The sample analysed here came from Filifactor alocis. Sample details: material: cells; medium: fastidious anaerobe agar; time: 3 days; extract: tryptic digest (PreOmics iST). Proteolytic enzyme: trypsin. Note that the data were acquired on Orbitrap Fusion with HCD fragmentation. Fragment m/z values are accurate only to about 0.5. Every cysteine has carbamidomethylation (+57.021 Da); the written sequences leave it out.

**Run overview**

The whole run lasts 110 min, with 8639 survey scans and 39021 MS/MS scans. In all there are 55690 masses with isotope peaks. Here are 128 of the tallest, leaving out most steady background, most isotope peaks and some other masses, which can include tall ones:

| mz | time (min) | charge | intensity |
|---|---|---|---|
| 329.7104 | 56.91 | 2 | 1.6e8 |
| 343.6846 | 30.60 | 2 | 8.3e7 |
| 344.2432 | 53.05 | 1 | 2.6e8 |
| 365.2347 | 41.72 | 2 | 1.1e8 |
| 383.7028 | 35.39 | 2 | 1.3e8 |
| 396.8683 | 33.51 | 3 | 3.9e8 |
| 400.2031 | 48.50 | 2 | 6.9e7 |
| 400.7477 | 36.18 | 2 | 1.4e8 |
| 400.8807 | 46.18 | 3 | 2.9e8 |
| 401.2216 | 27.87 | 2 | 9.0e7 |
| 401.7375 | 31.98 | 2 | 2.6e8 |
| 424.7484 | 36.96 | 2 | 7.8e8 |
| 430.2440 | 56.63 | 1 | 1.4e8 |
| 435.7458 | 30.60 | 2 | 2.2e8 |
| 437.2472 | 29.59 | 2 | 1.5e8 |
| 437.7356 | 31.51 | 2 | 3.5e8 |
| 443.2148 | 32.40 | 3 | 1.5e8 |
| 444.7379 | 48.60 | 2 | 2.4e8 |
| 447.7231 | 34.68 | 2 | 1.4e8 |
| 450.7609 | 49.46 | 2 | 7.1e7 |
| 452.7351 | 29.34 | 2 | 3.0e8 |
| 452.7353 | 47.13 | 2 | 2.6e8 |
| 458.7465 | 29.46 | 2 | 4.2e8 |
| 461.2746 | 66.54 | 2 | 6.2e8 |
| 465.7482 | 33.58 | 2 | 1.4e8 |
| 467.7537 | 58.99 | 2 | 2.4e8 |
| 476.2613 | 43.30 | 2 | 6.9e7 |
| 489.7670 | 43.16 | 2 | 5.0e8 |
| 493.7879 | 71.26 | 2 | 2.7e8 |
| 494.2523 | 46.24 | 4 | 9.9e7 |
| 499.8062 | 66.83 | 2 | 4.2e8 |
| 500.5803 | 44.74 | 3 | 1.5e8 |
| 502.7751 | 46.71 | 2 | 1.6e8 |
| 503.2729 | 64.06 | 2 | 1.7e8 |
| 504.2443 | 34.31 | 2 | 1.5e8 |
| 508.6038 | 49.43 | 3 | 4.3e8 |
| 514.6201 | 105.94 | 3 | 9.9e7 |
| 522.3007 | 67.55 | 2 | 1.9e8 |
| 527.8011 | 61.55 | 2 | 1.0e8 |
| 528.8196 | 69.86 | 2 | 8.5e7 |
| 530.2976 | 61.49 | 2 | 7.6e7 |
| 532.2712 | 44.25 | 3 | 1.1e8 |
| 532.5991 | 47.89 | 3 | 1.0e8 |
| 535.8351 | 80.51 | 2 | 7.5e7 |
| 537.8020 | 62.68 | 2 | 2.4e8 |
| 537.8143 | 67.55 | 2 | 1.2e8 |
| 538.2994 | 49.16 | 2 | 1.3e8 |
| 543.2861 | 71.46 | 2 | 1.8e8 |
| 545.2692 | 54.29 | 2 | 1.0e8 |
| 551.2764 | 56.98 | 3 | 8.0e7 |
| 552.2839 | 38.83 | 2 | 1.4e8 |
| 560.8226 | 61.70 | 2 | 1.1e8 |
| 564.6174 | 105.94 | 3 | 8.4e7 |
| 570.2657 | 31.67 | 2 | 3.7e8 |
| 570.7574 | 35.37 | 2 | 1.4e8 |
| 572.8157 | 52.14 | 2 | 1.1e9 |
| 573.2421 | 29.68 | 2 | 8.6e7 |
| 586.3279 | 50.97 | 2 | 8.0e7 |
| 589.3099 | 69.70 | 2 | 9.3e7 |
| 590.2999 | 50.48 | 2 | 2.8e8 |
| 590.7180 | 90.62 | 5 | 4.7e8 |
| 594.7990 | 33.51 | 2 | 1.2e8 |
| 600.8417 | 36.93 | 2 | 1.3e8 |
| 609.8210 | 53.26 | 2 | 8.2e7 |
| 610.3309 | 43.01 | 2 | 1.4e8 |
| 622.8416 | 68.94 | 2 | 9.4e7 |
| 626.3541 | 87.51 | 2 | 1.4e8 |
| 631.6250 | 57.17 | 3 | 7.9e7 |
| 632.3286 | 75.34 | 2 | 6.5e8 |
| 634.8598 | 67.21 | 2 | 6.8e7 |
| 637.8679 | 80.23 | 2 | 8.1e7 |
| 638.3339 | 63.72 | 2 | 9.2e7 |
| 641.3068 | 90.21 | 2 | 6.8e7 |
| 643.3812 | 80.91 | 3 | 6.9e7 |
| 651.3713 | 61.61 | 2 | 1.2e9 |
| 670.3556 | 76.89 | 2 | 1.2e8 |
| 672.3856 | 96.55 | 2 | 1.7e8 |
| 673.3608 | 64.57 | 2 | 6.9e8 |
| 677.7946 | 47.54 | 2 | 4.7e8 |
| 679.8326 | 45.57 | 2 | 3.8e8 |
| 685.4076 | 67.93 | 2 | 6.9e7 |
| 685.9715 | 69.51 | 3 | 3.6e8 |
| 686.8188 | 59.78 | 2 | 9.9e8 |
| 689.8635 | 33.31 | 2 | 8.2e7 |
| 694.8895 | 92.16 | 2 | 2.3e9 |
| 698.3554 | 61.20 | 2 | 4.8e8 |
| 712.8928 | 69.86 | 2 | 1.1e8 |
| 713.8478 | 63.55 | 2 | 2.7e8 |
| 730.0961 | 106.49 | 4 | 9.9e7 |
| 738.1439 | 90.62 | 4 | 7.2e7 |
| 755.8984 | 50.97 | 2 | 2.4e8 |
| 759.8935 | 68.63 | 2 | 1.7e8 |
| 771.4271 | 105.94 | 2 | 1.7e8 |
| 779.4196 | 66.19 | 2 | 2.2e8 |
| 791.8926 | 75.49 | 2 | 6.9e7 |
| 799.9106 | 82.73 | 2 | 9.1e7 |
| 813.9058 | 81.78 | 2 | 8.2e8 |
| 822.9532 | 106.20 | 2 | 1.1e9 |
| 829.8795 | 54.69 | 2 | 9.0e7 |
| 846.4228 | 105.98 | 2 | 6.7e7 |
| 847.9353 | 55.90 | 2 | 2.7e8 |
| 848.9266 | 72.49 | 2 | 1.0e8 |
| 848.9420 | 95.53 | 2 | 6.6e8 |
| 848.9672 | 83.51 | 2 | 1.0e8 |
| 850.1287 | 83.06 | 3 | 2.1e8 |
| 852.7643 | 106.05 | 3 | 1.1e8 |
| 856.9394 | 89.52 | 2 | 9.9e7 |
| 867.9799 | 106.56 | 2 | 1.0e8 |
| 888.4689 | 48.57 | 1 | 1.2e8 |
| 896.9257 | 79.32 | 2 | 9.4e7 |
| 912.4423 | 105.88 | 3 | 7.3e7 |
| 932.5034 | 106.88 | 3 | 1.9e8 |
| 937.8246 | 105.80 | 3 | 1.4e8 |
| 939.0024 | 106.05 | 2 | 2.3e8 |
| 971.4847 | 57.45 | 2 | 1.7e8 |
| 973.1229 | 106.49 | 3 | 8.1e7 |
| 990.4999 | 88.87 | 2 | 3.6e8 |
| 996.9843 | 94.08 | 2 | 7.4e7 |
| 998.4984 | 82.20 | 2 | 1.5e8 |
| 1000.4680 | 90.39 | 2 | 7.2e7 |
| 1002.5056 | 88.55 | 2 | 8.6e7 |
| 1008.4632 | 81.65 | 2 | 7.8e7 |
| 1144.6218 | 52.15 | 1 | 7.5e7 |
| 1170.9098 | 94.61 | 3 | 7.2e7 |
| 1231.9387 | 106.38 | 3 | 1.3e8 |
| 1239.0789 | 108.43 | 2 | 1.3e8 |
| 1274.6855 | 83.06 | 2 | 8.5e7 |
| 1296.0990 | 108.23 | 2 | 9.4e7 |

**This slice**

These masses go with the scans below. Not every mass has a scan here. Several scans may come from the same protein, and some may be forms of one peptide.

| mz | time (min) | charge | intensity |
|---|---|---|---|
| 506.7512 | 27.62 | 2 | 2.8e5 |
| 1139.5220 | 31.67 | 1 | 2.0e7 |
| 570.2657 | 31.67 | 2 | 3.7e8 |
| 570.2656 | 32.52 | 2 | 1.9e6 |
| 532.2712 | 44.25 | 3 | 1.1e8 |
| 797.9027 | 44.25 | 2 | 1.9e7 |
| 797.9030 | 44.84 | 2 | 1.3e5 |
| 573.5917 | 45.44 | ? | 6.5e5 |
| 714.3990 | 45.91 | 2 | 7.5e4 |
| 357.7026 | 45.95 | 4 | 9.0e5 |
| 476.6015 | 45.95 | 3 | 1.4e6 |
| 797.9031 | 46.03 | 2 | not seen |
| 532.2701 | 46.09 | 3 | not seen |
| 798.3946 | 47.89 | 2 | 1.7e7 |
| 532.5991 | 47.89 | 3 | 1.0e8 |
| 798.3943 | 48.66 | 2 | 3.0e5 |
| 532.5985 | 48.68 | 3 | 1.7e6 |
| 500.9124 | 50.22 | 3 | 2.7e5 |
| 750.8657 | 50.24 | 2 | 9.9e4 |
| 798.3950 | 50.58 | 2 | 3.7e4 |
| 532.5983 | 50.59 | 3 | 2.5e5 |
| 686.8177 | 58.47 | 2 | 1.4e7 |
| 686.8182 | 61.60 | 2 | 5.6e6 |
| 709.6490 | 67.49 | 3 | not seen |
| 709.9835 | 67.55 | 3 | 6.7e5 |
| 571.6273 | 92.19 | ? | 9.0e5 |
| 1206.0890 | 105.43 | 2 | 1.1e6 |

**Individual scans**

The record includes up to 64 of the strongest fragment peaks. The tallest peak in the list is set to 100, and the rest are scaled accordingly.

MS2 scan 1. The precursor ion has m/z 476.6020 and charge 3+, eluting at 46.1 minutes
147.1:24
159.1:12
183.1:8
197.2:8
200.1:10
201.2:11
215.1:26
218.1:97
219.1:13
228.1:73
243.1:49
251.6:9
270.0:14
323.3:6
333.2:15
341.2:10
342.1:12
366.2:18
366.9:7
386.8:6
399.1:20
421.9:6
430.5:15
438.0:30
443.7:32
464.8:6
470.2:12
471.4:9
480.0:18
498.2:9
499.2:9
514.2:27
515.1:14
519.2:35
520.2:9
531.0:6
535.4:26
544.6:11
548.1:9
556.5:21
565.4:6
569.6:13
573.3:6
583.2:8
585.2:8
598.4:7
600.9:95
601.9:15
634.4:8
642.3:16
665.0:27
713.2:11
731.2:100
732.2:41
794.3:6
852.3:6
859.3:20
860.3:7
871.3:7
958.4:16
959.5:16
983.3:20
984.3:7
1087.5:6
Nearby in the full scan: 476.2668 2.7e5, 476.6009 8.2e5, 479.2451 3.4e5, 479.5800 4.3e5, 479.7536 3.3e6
Candidates:
* VKLEVKPDWDAK (prob. 99%)
Protein: Copper amine oxidase domain protein (HMPREF0389_01225, D6GSY8)
Peak assignments: 147.1 -> y1 +K, 218.1 -> y2 +A, 333.2 -> y3 +D, 519.2 -> y4 +W, 731.2 -> y6 +PD, 859.3 -> y7 +K, 430.5 -> y7^2, 958.4 -> y8 +V, 480.0 -> y8^2, 1087.5 -> y9 +E, 544.6 -> y9^2, 600.9 -> y10^2 +L, 665.0 -> y11^2 +K, 443.7 -> y11^3, 228.1 -> b2 +VK, 341.2 -> b3 +L, 470.2 -> b4 +E, 548.1 -> b9^2, 713.2 -> y6-18, 535.4 -> y9-18^2, 323.3 -> b3-18, 200.1 -> y2-18 or a2, 366.2 -> y6^2 or b9^3, 159.1 -> W immonium, 520.2 -> y4 M+1, 732.2 -> y6 M+1, 860.3 -> y7 M+1

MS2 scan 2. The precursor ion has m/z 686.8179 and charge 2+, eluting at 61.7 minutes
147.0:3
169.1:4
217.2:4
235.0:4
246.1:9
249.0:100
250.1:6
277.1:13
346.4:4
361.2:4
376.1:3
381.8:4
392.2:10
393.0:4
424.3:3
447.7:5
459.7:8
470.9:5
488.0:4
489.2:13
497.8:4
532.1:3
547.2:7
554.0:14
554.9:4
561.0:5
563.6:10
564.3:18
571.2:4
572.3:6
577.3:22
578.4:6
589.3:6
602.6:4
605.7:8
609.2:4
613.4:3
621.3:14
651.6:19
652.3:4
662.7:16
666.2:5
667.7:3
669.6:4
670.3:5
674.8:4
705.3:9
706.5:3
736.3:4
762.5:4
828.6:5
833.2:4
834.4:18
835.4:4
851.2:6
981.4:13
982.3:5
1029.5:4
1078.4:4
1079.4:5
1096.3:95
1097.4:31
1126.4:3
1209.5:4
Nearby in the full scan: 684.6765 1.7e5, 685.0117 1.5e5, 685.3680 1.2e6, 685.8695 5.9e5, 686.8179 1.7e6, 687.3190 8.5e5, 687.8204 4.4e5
Candidates:
* YIDFESEGADVK (prob. 99%)
Protein: Copper amine oxidase domain protein (HMPREF0389_01225, D6GSY8)
Peak assignments: 147.0 -> y1 +K, 246.1 -> y2 +V, 361.2 -> y3 +D, 489.2 -> y5 +GA, 705.3 -> y7 +SE, 834.4 -> y8 +E, 981.4 -> y9 +F, 1096.3 -> y10 +D, 1209.5 -> y11 +I, 605.7 -> y11^2, 277.1 -> b2 +YI, 392.2 -> b3 +D, 1078.4 -> y10-18, 1079.4 -> y10-17, 249.0 -> a2, 393.0 -> b3 M+1, 835.4 -> y8 M+1, 982.3 -> y9 M+1, 1097.4 -> y10 M+1

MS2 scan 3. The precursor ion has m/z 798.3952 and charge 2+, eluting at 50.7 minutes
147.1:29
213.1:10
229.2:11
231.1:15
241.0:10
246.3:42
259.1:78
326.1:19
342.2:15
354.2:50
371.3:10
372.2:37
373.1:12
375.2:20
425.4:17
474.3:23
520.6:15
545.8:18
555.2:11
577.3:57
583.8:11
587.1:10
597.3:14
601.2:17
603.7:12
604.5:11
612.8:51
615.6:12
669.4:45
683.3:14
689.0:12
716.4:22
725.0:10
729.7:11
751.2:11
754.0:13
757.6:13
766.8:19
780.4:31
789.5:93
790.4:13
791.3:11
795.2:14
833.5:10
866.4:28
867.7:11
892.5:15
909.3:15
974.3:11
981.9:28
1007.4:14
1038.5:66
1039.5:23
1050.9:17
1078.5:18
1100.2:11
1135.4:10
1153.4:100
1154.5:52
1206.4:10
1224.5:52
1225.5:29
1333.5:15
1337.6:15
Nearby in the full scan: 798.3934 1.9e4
Candidates:
* EELAN[Deamidated]GDTYKVEVK (prob. 95%)
Protein: Copper amine oxidase domain protein (HMPREF0389_01225, D6GSY8)
Peak assignments: 147.1 -> y1 +K, 246.3 -> y2 +V, 375.2 -> y3 +E, 474.3 -> y4 +V, 866.4 -> y7 +TYK, 1038.5 -> y9 +GD, 1153.4 -> y10 +N[Deamidated], 577.3 -> y10^2, 1224.5 -> y11 +A, 612.8 -> y11^2, 1337.6 -> y12 +L, 669.4 -> y12^2, 259.1 -> b2 +EE, 372.2 -> b3 +L, 229.2 -> y2-17, 1135.4 -> y10-18, 241.0 -> b2-18, 354.2 -> b3-18, 597.3 -> b6-18, 1333.5 -> b12-17, 231.1 -> a2, 587.1 -> a6, 789.5 -> precursor-18^2, 373.1 -> b3 M+1, 1039.5 -> y9 M+1, 1154.5 -> y10 M+1, 1225.5 -> y11 M+1

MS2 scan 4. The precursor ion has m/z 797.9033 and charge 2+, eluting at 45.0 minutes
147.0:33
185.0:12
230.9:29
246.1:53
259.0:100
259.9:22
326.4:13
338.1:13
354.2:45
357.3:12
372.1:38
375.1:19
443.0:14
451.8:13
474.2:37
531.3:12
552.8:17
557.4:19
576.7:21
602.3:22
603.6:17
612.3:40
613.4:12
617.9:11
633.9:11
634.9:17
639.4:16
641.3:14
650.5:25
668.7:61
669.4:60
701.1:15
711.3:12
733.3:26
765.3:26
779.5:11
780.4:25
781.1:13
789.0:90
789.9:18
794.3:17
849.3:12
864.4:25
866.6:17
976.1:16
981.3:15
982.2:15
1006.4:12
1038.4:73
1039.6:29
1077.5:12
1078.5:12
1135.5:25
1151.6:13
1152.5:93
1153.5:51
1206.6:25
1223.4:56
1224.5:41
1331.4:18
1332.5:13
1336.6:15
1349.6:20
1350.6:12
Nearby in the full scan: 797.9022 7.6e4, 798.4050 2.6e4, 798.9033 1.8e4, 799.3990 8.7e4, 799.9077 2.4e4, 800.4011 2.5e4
Compared with scan 3, this peptide measures about 0.98 Da lighter. Shared peaks include that scan's b2, b3, y1, y2, y3, y4, y7 and y9.
Candidates:
* EELANGDTYKVEVK (prob. 99%)
Protein: Copper amine oxidase domain protein (HMPREF0389_01225, D6GSY8)
Peak assignments: 147.0 -> y1 +K, 246.1 -> y2 +V, 375.1 -> y3 +E, 474.2 -> y4 +V, 602.3 -> y5 +K, 765.3 -> y6 +Y, 866.6 -> y7 +T, 981.3 -> y8 +D, 1038.4 -> y9 +G, 1152.5 -> y10 +N, 576.7 -> y10^2, 1223.4 -> y11 +A, 612.3 -> y11^2, 1336.6 -> y12 +L, 668.7 -> y12^2, 733.3 -> y13^2 +E, 259.0 -> b2 +EE, 372.1 -> b3 +L, 1349.6 -> b12, 1135.5 -> y10-17, 1206.6 -> y11-17, 354.2 -> b3-18, 711.3 -> b7-18, 789.0 -> precursor-18^2, 1039.6 -> y9 M+1, 1153.5 -> y10 M+1, 1224.5 -> y11 M+1, 1350.6 -> b12 M+1

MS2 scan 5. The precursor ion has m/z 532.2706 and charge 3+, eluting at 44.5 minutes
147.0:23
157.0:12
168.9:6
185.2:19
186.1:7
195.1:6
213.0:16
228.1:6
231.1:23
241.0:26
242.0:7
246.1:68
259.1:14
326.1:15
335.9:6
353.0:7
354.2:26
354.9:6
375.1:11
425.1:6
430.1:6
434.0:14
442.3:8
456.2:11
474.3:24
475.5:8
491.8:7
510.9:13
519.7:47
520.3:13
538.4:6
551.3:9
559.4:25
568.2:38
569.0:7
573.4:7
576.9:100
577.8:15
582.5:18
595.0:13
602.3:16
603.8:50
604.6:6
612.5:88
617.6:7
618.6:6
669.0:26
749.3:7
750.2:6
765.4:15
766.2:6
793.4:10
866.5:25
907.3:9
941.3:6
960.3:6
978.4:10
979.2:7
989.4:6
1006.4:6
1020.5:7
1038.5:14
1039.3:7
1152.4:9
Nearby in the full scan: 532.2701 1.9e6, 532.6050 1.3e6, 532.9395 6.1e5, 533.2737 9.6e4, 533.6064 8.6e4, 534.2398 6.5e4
Same neutral mass as scan 4, in a different charge state and at about the same time. The peaks in common include that scan's y5, y6, y7, y9, y10, y10^2, y11^2 and y12^2.
Candidates:
* EELANGDTYKVEVK (prob. 99%)
Protein: Copper amine oxidase domain protein (HMPREF0389_01225, D6GSY8)
Peak assignments: 147.0 -> y1 +K, 246.1 -> y2 +V, 375.1 -> y3 +E, 474.3 -> y4 +V, 602.3 -> y5 +K, 765.4 -> y6 +Y, 866.5 -> y7 +T, 434.0 -> y7^2, 1038.5 -> y9 +GD, 519.7 -> y9^2, 1152.4 -> y10 +N, 576.9 -> y10^2, 612.5 -> y11^2 +A, 669.0 -> y12^2 +L, 259.1 -> b2 +EE, 228.1 -> y2-18, 456.2 -> y4-18, 1020.5 -> y9-18, 510.9 -> y9-18^2, 241.0 -> b2-18, 354.2 -> b3-18, 231.1 -> a2, 568.2 -> y10-18^2 or y10-17^2, 603.8 -> y11-18^2 or y11-17^2

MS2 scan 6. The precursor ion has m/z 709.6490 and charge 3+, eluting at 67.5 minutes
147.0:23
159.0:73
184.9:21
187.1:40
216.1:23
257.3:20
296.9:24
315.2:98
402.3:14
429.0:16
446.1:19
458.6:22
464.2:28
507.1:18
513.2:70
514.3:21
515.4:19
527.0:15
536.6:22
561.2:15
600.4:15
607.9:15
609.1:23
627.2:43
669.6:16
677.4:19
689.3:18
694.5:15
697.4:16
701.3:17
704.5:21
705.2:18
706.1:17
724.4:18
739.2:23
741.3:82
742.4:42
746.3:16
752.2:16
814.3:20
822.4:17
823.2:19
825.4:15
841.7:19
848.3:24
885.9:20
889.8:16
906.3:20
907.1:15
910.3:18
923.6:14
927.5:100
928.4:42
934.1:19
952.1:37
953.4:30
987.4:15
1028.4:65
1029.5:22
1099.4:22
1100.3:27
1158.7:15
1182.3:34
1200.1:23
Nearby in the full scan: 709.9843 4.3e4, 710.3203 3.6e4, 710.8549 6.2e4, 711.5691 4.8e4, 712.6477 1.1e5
Candidates:
* SKDDFDDEFTWNNPTPAK (prob. 99%)
Protein: Copper amine oxidase domain protein (HMPREF0389_01225, D6GSY8)
Peak assignments: 147.0 -> y1 +K, 315.2 -> y3 +PA, 513.2 -> y5 +PT, 627.2 -> y6 +N, 741.3 -> y7 +N, 927.5 -> y8 +W, 464.2 -> y8^2, 1028.4 -> y9 +T, 216.1 -> b2 +SK, 446.1 -> b4 +DD, 823.2 -> b7 +FDD, 952.1 -> b8 +E, 1099.4 -> b9 +F, 910.3 -> y8-17, 159.0 -> W immonium, 514.3 -> y5 M+1, 742.4 -> y7 M+1, 928.4 -> y8 M+1, 1029.5 -> y9 M+1

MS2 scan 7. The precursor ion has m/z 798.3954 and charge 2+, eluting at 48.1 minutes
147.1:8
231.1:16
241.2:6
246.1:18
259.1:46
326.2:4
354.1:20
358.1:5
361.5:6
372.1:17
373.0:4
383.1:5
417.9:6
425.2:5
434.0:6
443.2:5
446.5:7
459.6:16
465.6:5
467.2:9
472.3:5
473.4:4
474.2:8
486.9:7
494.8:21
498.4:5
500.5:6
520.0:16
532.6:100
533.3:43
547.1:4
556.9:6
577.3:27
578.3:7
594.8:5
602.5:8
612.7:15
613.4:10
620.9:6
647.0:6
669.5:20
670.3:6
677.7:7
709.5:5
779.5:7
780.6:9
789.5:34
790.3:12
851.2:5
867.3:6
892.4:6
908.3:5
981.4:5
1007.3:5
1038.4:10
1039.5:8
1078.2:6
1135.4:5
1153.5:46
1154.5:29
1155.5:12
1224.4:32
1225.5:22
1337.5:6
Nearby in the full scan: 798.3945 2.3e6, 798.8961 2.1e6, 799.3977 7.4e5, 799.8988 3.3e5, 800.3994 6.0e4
Same precursor as scan 3, but 3 min earlier. Shared peaks include that scan's y4, y9, y10, y10^2, y11, y11^2, y12 and y12^2.
Candidates:
* EELAN[Deamidated]GDTYKVEVK (prob. 95%)
Protein: Copper amine oxidase domain protein (HMPREF0389_01225, D6GSY8)
Peak assignments: 147.1 -> y1 +K, 246.1 -> y2 +V, 474.2 -> y4 +VE, 981.4 -> y8, 1038.4 -> y9 +G, 520.0 -> y9^2, 1153.5 -> y10 +N[Deamidated], 577.3 -> y10^2, 1224.4 -> y11 +A, 612.7 -> y11^2, 1337.5 -> y12 +L, 669.5 -> y12^2, 259.1 -> b2 +EE, 372.1 -> b3 +L, 443.2 -> b4 +A, 358.1 -> y3-17, 354.1 -> b3-18, 425.2 -> b4-18, 231.1 -> a2, 789.5 -> precursor-18^2, 373.0 -> b3 M+1, 1039.5 -> y9 M+1, 1154.5 -> y10 M+1, 1225.5 -> y11 M+1

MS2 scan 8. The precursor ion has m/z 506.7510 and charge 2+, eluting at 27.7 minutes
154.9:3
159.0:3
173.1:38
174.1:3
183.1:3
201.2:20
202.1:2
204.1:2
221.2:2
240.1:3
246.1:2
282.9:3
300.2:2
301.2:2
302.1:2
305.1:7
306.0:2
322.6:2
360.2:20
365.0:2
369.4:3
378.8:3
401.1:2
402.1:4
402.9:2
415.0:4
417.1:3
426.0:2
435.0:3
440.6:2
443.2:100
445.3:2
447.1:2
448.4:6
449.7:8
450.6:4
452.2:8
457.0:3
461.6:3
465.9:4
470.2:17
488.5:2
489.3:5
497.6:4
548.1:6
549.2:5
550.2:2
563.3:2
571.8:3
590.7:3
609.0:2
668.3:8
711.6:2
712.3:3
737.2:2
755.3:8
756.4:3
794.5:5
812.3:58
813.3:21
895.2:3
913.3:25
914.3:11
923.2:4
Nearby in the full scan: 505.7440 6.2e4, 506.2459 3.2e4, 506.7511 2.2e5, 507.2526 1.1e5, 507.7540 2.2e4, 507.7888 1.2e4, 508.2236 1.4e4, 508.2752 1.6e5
Candidates:
* VTGSSEFTGK (prob. 99%)
Protein: Copper amine oxidase domain protein (HMPREF0389_01225, D6GSY8)
Peak assignments: 204.1 -> y2 +GK, 305.1 -> y3 +T, 452.2 -> y4 +F, 668.3 -> y6 +SE, 755.3 -> y7 +S, 812.3 -> y8 +G, 913.3 -> y9 +T, 201.2 -> b2 +VT, 563.3 -> y5-18, 737.2 -> y7-18, 183.1 -> b2-18, 240.1 -> b3-18, 173.1 -> a2, 756.4 -> y7 M+1, 813.3 -> y8 M+1, 914.3 -> y9 M+1

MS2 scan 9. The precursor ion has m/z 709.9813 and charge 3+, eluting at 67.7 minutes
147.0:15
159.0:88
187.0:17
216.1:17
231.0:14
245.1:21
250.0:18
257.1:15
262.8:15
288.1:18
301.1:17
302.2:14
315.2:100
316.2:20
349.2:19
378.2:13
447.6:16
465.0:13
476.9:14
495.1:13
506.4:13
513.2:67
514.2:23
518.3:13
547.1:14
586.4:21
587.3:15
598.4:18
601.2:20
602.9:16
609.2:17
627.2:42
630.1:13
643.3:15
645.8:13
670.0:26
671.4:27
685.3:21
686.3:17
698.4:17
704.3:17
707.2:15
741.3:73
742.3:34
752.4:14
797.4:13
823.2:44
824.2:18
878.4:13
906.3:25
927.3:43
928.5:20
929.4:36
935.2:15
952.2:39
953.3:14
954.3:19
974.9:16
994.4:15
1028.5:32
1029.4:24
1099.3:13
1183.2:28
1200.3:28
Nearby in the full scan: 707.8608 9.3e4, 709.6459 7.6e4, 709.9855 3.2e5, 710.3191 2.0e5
Candidates:
* SKDDFDDEFTWNNPTPAK at M+1 (prob. 95%)
Protein: Copper amine oxidase domain protein (HMPREF0389_01225, D6GSY8)
Peak assignments: 147.0 -> y1 +K, 315.2 -> y3 +PA, 513.2 -> y5 +PT, 257.1 -> y5^2, 627.2 -> y6 +N, 741.3 -> y7 +N, 927.3 -> y8 +W, 1028.5 -> y9 +T, 216.1 -> b2 +SK, 823.2 -> b7, 952.2 -> b8 +E, 476.9 -> b8^2, 1099.3 -> b9 +F, 1200.3 -> b10 +T, 609.2 -> y6-18, 935.2 -> b8-17, 159.0 -> W immonium, 514.2 -> y5 M+1, 742.3 -> y7 M+1, 824.2 -> b7 M+1, 928.5 -> y8 M+1, 953.3 -> b8 M+1, 1029.4 -> y9 M+1

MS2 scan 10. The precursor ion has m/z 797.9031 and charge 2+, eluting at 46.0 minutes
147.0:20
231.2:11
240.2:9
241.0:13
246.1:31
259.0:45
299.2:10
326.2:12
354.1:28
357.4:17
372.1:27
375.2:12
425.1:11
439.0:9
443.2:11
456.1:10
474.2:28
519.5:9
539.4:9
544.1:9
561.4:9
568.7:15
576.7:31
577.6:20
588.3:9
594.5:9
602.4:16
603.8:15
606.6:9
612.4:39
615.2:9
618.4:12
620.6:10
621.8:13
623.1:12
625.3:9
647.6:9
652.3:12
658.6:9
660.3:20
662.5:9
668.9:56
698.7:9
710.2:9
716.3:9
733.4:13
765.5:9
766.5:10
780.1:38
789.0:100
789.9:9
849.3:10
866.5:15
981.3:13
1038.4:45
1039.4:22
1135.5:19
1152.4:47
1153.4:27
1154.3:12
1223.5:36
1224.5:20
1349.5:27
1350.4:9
The same precursor as scan 4. Recurring here: scan 4's y8, y9, y10, y10^2, y11, y11^2, y12^2 and y13^2.
Candidates:
* EELANGDTYKVEVK (prob. 99%)
Protein: Copper amine oxidase domain protein (HMPREF0389_01225, D6GSY8)
Peak assignments: 147.0 -> y1 +K, 246.1 -> y2 +V, 375.2 -> y3 +E, 474.2 -> y4 +V, 602.4 -> y5 +K, 866.5 -> y7 +TY, 981.3 -> y8 +D, 1038.4 -> y9 +G, 1152.4 -> y10 +N, 576.7 -> y10^2, 1223.5 -> y11 +A, 612.4 -> y11^2, 668.9 -> y12^2 +L, 733.4 -> y13^2 +E, 259.0 -> b2 +EE, 372.1 -> b3 +L, 443.2 -> b4 +A, 1349.5 -> b12, 849.3 -> y7-17, 1135.5 -> y10-17, 241.0 -> b2-18, 354.1 -> b3-18, 425.1 -> b4-18, 789.0 -> precursor-18^2, 1039.4 -> y9 M+1, 1153.4 -> y10 M+1, 1224.5 -> y11 M+1, 1350.4 -> b12 M+1

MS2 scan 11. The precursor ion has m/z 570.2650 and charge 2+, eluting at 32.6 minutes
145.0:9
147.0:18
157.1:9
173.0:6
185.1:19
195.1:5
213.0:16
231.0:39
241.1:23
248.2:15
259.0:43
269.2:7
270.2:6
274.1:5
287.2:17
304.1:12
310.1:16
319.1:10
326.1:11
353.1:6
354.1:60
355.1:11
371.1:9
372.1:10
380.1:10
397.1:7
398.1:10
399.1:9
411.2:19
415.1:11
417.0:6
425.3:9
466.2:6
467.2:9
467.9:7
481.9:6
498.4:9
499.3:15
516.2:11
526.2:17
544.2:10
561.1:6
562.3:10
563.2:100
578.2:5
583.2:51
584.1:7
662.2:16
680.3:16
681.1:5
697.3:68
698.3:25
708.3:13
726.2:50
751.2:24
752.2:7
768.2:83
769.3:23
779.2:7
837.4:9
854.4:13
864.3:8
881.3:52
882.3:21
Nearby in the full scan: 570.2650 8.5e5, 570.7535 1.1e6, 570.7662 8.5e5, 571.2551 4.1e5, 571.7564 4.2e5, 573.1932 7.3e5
Against scan 5, the neutral mass is about 455.27 Da lighter. Recurring here: that scan's b2 and y1. Moved by the same mass: scan 5's y6 to 310.1 (y2 here), y7 to 411.2 (y3 here), y9 to 583.2 (y5 here), y10 to 697.3 (y6 here).
Candidates:
* EELANGDTYK (prob. 99%)
Protein: Copper amine oxidase domain protein (HMPREF0389_01225, D6GSY8)
Peak assignments: 147.0 -> y1 +K, 310.1 -> y2 +Y, 411.2 -> y3 +T, 526.2 -> y4 +D, 583.2 -> y5 +G, 697.3 -> y6 +N, 768.2 -> y7 +A, 881.3 -> y8 +L, 259.0 -> b2 +EE, 372.1 -> b3 +L, 680.3 -> y6-17, 864.3 -> y8-17, 241.1 -> b2-18, 354.1 -> b3-18, 231.0 -> a2, 415.1 -> a4, 355.1 -> b3-18 M+1, 584.1 -> y5 M+1, 681.1 -> y6-17 M+1, 698.3 -> y6 M+1, 769.3 -> y7 M+1, 882.3 -> y8 M+1

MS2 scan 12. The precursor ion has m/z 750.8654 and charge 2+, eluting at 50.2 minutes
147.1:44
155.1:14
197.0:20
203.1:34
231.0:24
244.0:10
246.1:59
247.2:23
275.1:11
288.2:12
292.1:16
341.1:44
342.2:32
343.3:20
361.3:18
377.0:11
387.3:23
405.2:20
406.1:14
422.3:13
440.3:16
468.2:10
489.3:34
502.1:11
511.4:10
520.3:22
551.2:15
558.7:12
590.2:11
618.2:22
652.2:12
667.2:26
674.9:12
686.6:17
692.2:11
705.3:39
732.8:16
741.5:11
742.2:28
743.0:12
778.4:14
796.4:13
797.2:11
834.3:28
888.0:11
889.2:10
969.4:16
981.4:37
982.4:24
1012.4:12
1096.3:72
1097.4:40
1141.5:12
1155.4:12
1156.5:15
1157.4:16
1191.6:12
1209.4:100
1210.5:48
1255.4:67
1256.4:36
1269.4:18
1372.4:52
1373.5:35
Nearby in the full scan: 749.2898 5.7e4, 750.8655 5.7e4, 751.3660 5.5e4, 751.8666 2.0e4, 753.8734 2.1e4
Relative to scan 2, the neutral mass is about 128.10 Da heavier. Recurring here: that scan's y2, y3, y5, y7, y8, y9, y10 and y11. Moved by the same mass: scan 2's b2 to 405.2 (b3 here), b3 to 520.3 (b4 here).
Candidates:
* KYIDFESEGADVK (prob. 99%)
Protein: Copper amine oxidase domain protein (HMPREF0389_01225, D6GSY8)
Peak assignments: 147.1 -> y1 +K, 246.1 -> y2 +V, 361.3 -> y3 +D, 489.3 -> y5 +GA, 618.2 -> y6 +E, 705.3 -> y7 +S, 834.3 -> y8 +E, 981.4 -> y9 +F, 1096.3 -> y10 +D, 1209.4 -> y11 +I, 1372.4 -> y12 +Y, 292.1 -> b2 +KY, 405.2 -> b3 +I, 520.3 -> b4 +D, 667.2 -> b5 +F, 796.4 -> b6 +E, 1012.4 -> b8 +SE, 1255.4 -> b11 +GAD, 1191.6 -> y11-18, 275.1 -> b2-17, 387.3 -> b3-18, 502.1 -> b4-18, 778.4 -> b6-18, 982.4 -> y9 M+1, 1097.4 -> y10 M+1, 1210.5 -> y11 M+1, 1256.4 -> b11 M+1, 1373.5 -> y12 M+1

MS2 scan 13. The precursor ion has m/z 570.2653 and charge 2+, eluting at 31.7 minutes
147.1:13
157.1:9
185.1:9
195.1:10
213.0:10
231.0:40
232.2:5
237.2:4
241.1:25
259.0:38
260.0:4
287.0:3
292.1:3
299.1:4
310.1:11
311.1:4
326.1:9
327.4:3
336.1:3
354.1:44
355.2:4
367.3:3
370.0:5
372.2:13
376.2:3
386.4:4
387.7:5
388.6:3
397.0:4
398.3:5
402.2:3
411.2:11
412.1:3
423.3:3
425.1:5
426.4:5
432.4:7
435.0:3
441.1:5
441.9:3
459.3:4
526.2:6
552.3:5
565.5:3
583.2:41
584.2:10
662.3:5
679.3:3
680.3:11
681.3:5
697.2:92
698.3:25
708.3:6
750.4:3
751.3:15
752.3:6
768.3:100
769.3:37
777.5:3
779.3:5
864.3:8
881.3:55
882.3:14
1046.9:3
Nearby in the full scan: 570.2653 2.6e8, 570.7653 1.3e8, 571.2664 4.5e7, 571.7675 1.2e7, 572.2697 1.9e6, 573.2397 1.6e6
The same precursor as scan 11. Recurring here: scan 11's y1, y2, y3, y4, y5, y6, y7 and y8.
Candidates:
* EELANGDTYK (prob. 99%)
Protein: Copper amine oxidase domain protein (HMPREF0389_01225, D6GSY8)
Peak assignments: 147.1 -> y1 +K, 310.1 -> y2 +Y, 411.2 -> y3 +T, 526.2 -> y4 +D, 583.2 -> y5 +G, 697.2 -> y6 +N, 768.3 -> y7 +A, 881.3 -> y8 +L, 441.1 -> y8^2, 259.0 -> b2 +EE, 372.2 -> b3 +L, 679.3 -> y6-18, 680.3 -> y6-17, 750.4 -> y7-18, 751.3 -> y7-17, 864.3 -> y8-17, 241.1 -> b2-18, 354.1 -> b3-18, 425.1 -> b4-18, 231.0 -> a2, 355.2 -> b3-18 M+1, 412.1 -> y3 M+1, 584.2 -> y5 M+1, 681.3 -> y6-17 M+1, 698.3 -> y6 M+1, 752.3 -> y7-17 M+1, 769.3 -> y7 M+1, 882.3 -> y8 M+1

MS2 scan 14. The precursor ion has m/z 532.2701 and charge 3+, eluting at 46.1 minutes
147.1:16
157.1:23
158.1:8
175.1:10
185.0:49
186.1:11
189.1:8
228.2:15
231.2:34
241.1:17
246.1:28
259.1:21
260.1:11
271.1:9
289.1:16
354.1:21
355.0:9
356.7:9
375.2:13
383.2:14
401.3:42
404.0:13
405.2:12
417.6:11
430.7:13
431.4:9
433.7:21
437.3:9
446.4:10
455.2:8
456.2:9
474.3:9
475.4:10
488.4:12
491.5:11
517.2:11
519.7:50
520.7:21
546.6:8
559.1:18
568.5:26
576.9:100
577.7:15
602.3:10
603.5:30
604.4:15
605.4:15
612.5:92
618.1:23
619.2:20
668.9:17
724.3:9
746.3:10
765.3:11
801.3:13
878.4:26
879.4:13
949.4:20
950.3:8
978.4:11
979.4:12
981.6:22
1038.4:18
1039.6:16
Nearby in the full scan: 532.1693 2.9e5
Same precursor as scan 5, but 2 min later. Recurring here: scan 5's y5, y6, y7^2, y9, y9^2, y10^2, y11^2 and y12^2.
Candidates:
* EELANGDTYKVEVK (prob. 99%)
Protein: Copper amine oxidase domain protein (HMPREF0389_01225, D6GSY8)
Peak assignments: 147.1 -> y1 +K, 246.1 -> y2 +V, 375.2 -> y3 +E, 474.3 -> y4 +V, 602.3 -> y5 +K, 765.3 -> y6 +Y, 433.7 -> y7^2 +T, 981.6 -> y8 +D, 491.5 -> y8^2, 1038.4 -> y9 +G, 519.7 -> y9^2, 576.9 -> y10^2 +N, 612.5 -> y11^2 +A, 668.9 -> y12^2 +L, 259.1 -> b2 +EE, 228.2 -> y2-18, 456.2 -> y4-18, 241.1 -> b2-18, 354.1 -> b3-18, 231.2 -> a2

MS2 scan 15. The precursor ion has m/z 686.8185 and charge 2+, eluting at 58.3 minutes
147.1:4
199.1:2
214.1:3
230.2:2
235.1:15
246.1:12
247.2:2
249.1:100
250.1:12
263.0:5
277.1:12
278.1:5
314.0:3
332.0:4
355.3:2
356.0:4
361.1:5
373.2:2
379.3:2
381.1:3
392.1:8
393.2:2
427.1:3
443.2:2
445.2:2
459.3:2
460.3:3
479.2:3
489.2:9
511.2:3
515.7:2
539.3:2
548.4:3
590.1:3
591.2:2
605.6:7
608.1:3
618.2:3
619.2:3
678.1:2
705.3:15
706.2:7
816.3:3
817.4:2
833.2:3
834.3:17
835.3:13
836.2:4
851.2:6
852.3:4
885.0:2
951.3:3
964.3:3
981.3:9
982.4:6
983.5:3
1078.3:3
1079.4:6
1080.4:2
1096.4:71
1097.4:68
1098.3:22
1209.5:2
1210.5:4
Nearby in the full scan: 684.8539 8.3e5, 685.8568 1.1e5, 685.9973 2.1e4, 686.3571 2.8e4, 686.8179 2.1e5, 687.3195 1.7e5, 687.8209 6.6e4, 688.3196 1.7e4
The same precursor as scan 2, but 3 min earlier. The peaks in common include scan 2's y1, y2, y3, y5, y7, y8, y9 and y10.
Candidates:
* YIDFESEGADVK (prob. 99%)
Protein: Copper amine oxidase domain protein (HMPREF0389_01225, D6GSY8)
Peak assignments: 147.1 -> y1 +K, 246.1 -> y2 +V, 361.1 -> y3 +D, 489.2 -> y5 +GA, 618.2 -> y6 +E, 705.3 -> y7 +S, 834.3 -> y8 +E, 981.3 -> y9 +F, 1096.4 -> y10 +D, 277.1 -> b2 +YI, 392.1 -> b3 +D, 816.3 -> y8-18, 964.3 -> y9-17, 1078.3 -> y10-18, 1079.4 -> y10-17, 249.1 -> a2, 511.2 -> a4, 393.2 -> b3 M+1, 706.2 -> y7 M+1, 817.4 -> y8-18 M+1, 982.4 -> y9 M+1, 1080.4 -> y10-17 M+1

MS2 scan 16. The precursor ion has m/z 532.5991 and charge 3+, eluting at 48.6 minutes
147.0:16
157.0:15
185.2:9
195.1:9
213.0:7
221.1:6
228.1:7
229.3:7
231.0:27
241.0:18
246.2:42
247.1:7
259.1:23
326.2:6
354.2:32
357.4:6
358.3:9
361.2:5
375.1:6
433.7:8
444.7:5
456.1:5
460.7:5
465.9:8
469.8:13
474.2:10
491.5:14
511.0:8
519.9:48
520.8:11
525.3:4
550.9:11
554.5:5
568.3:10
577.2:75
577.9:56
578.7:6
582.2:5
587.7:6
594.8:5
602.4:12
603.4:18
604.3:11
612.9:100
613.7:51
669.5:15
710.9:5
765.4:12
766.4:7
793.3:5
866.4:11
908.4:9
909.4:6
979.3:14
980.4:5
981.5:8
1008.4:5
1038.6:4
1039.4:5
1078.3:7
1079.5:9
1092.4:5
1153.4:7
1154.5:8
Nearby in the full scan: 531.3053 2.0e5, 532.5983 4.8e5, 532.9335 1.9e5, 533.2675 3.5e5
Same neutral mass as scan 3, at another charge, but 2 min earlier. Shared peaks include that scan's y2, y3, y4, y7, y9, y10^2, y11^2 and y12^2.
Candidates:
* EELAN[Deamidated]GDTYKVEVK (prob. 98%)
Protein: Copper amine oxidase domain protein (HMPREF0389_01225, D6GSY8)
Peak assignments: 147.0 -> y1 +K, 246.2 -> y2 +V, 375.1 -> y3 +E, 474.2 -> y4 +V, 765.4 -> y6 +YK, 866.4 -> y7 +T, 433.7 -> y7^2, 981.5 -> y8 +D, 491.5 -> y8^2, 1038.6 -> y9 +G, 519.9 -> y9^2, 577.2 -> y10^2 +N[Deamidated], 612.9 -> y11^2 +A, 669.5 -> y12^2 +L, 259.1 -> b2 +EE, 228.1 -> y2-18, 568.3 -> y10-18^2, 241.0 -> b2-18, 354.2 -> b3-18, 231.0 -> a2, 602.4 -> y5 or b11-18^2, 766.4 -> y6 M+1

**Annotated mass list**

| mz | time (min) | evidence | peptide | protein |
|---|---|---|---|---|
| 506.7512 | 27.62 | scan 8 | VTGSSEFTGK | Copper amine oxidase domain protein (D6GSY8) |
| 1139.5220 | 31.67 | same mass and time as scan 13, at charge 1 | EELANGDTYK | Copper amine oxidase domain protein (D6GSY8) |
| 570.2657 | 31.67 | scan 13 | EELANGDTYK | Copper amine oxidase domain protein (D6GSY8) |
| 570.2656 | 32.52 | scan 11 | EELANGDTYK | Copper amine oxidase domain protein (D6GSY8) |
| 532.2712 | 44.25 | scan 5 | EELANGDTYKVEVK | Copper amine oxidase domain protein (D6GSY8) |
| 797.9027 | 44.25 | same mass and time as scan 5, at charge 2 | EELANGDTYKVEVK | Copper amine oxidase domain protein (D6GSY8) |
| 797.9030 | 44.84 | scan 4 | EELANGDTYKVEVK | Copper amine oxidase domain protein (D6GSY8) |
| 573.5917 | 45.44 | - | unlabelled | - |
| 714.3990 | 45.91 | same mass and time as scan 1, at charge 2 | VKLEVKPDWDAK | Copper amine oxidase domain protein (D6GSY8) |
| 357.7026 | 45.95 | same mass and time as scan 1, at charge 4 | VKLEVKPDWDAK | Copper amine oxidase domain protein (D6GSY8) |
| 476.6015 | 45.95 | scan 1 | VKLEVKPDWDAK | Copper amine oxidase domain protein (D6GSY8) |
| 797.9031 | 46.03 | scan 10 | EELANGDTYKVEVK | Copper amine oxidase domain protein (D6GSY8) |
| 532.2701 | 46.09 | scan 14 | EELANGDTYKVEVK | Copper amine oxidase domain protein (D6GSY8) |
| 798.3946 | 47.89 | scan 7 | EELAN[Deamidated]GDTYKVEVK | Copper amine oxidase domain protein (D6GSY8) |
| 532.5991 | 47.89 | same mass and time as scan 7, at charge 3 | EELAN[Deamidated]GDTYKVEVK | Copper amine oxidase domain protein (D6GSY8) |
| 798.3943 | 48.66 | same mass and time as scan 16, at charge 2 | EELAN[Deamidated]GDTYKVEVK | Copper amine oxidase domain protein (D6GSY8) |
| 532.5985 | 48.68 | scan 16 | EELAN[Deamidated]GDTYKVEVK | Copper amine oxidase domain protein (D6GSY8) |
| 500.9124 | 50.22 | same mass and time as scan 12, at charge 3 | KYIDFESEGADVK | Copper amine oxidase domain protein (D6GSY8) |
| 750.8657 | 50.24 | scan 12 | KYIDFESEGADVK | Copper amine oxidase domain protein (D6GSY8) |
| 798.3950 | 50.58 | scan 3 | EELAN[Deamidated]GDTYKVEVK | Copper amine oxidase domain protein (D6GSY8) |
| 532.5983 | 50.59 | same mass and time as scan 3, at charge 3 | EELAN[Deamidated]GDTYKVEVK | Copper amine oxidase domain protein (D6GSY8) |
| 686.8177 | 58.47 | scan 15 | YIDFESEGADVK | Copper amine oxidase domain protein (D6GSY8) |
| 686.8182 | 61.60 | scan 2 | YIDFESEGADVK | Copper amine oxidase domain protein (D6GSY8) |
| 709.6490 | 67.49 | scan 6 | SKDDFDDEFTWNNPTPAK | Copper amine oxidase domain protein (D6GSY8) |
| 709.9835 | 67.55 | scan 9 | SKDDFDDEFTWNNPTPAK at M+1 | Copper amine oxidase domain protein (D6GSY8) |
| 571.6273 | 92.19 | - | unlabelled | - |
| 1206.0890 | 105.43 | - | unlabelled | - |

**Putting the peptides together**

- Scans 1, 2, 3, 4, 5, 6, 7, 8, 9, 10, 11, 12, 13, 14, 15 and 16: 7 peptides of Copper amine oxidase domain protein (HMPREF0389_01225, D6GSY8). These scans cover residues 312-325, 336-376 and 381-392 of its 732 residues.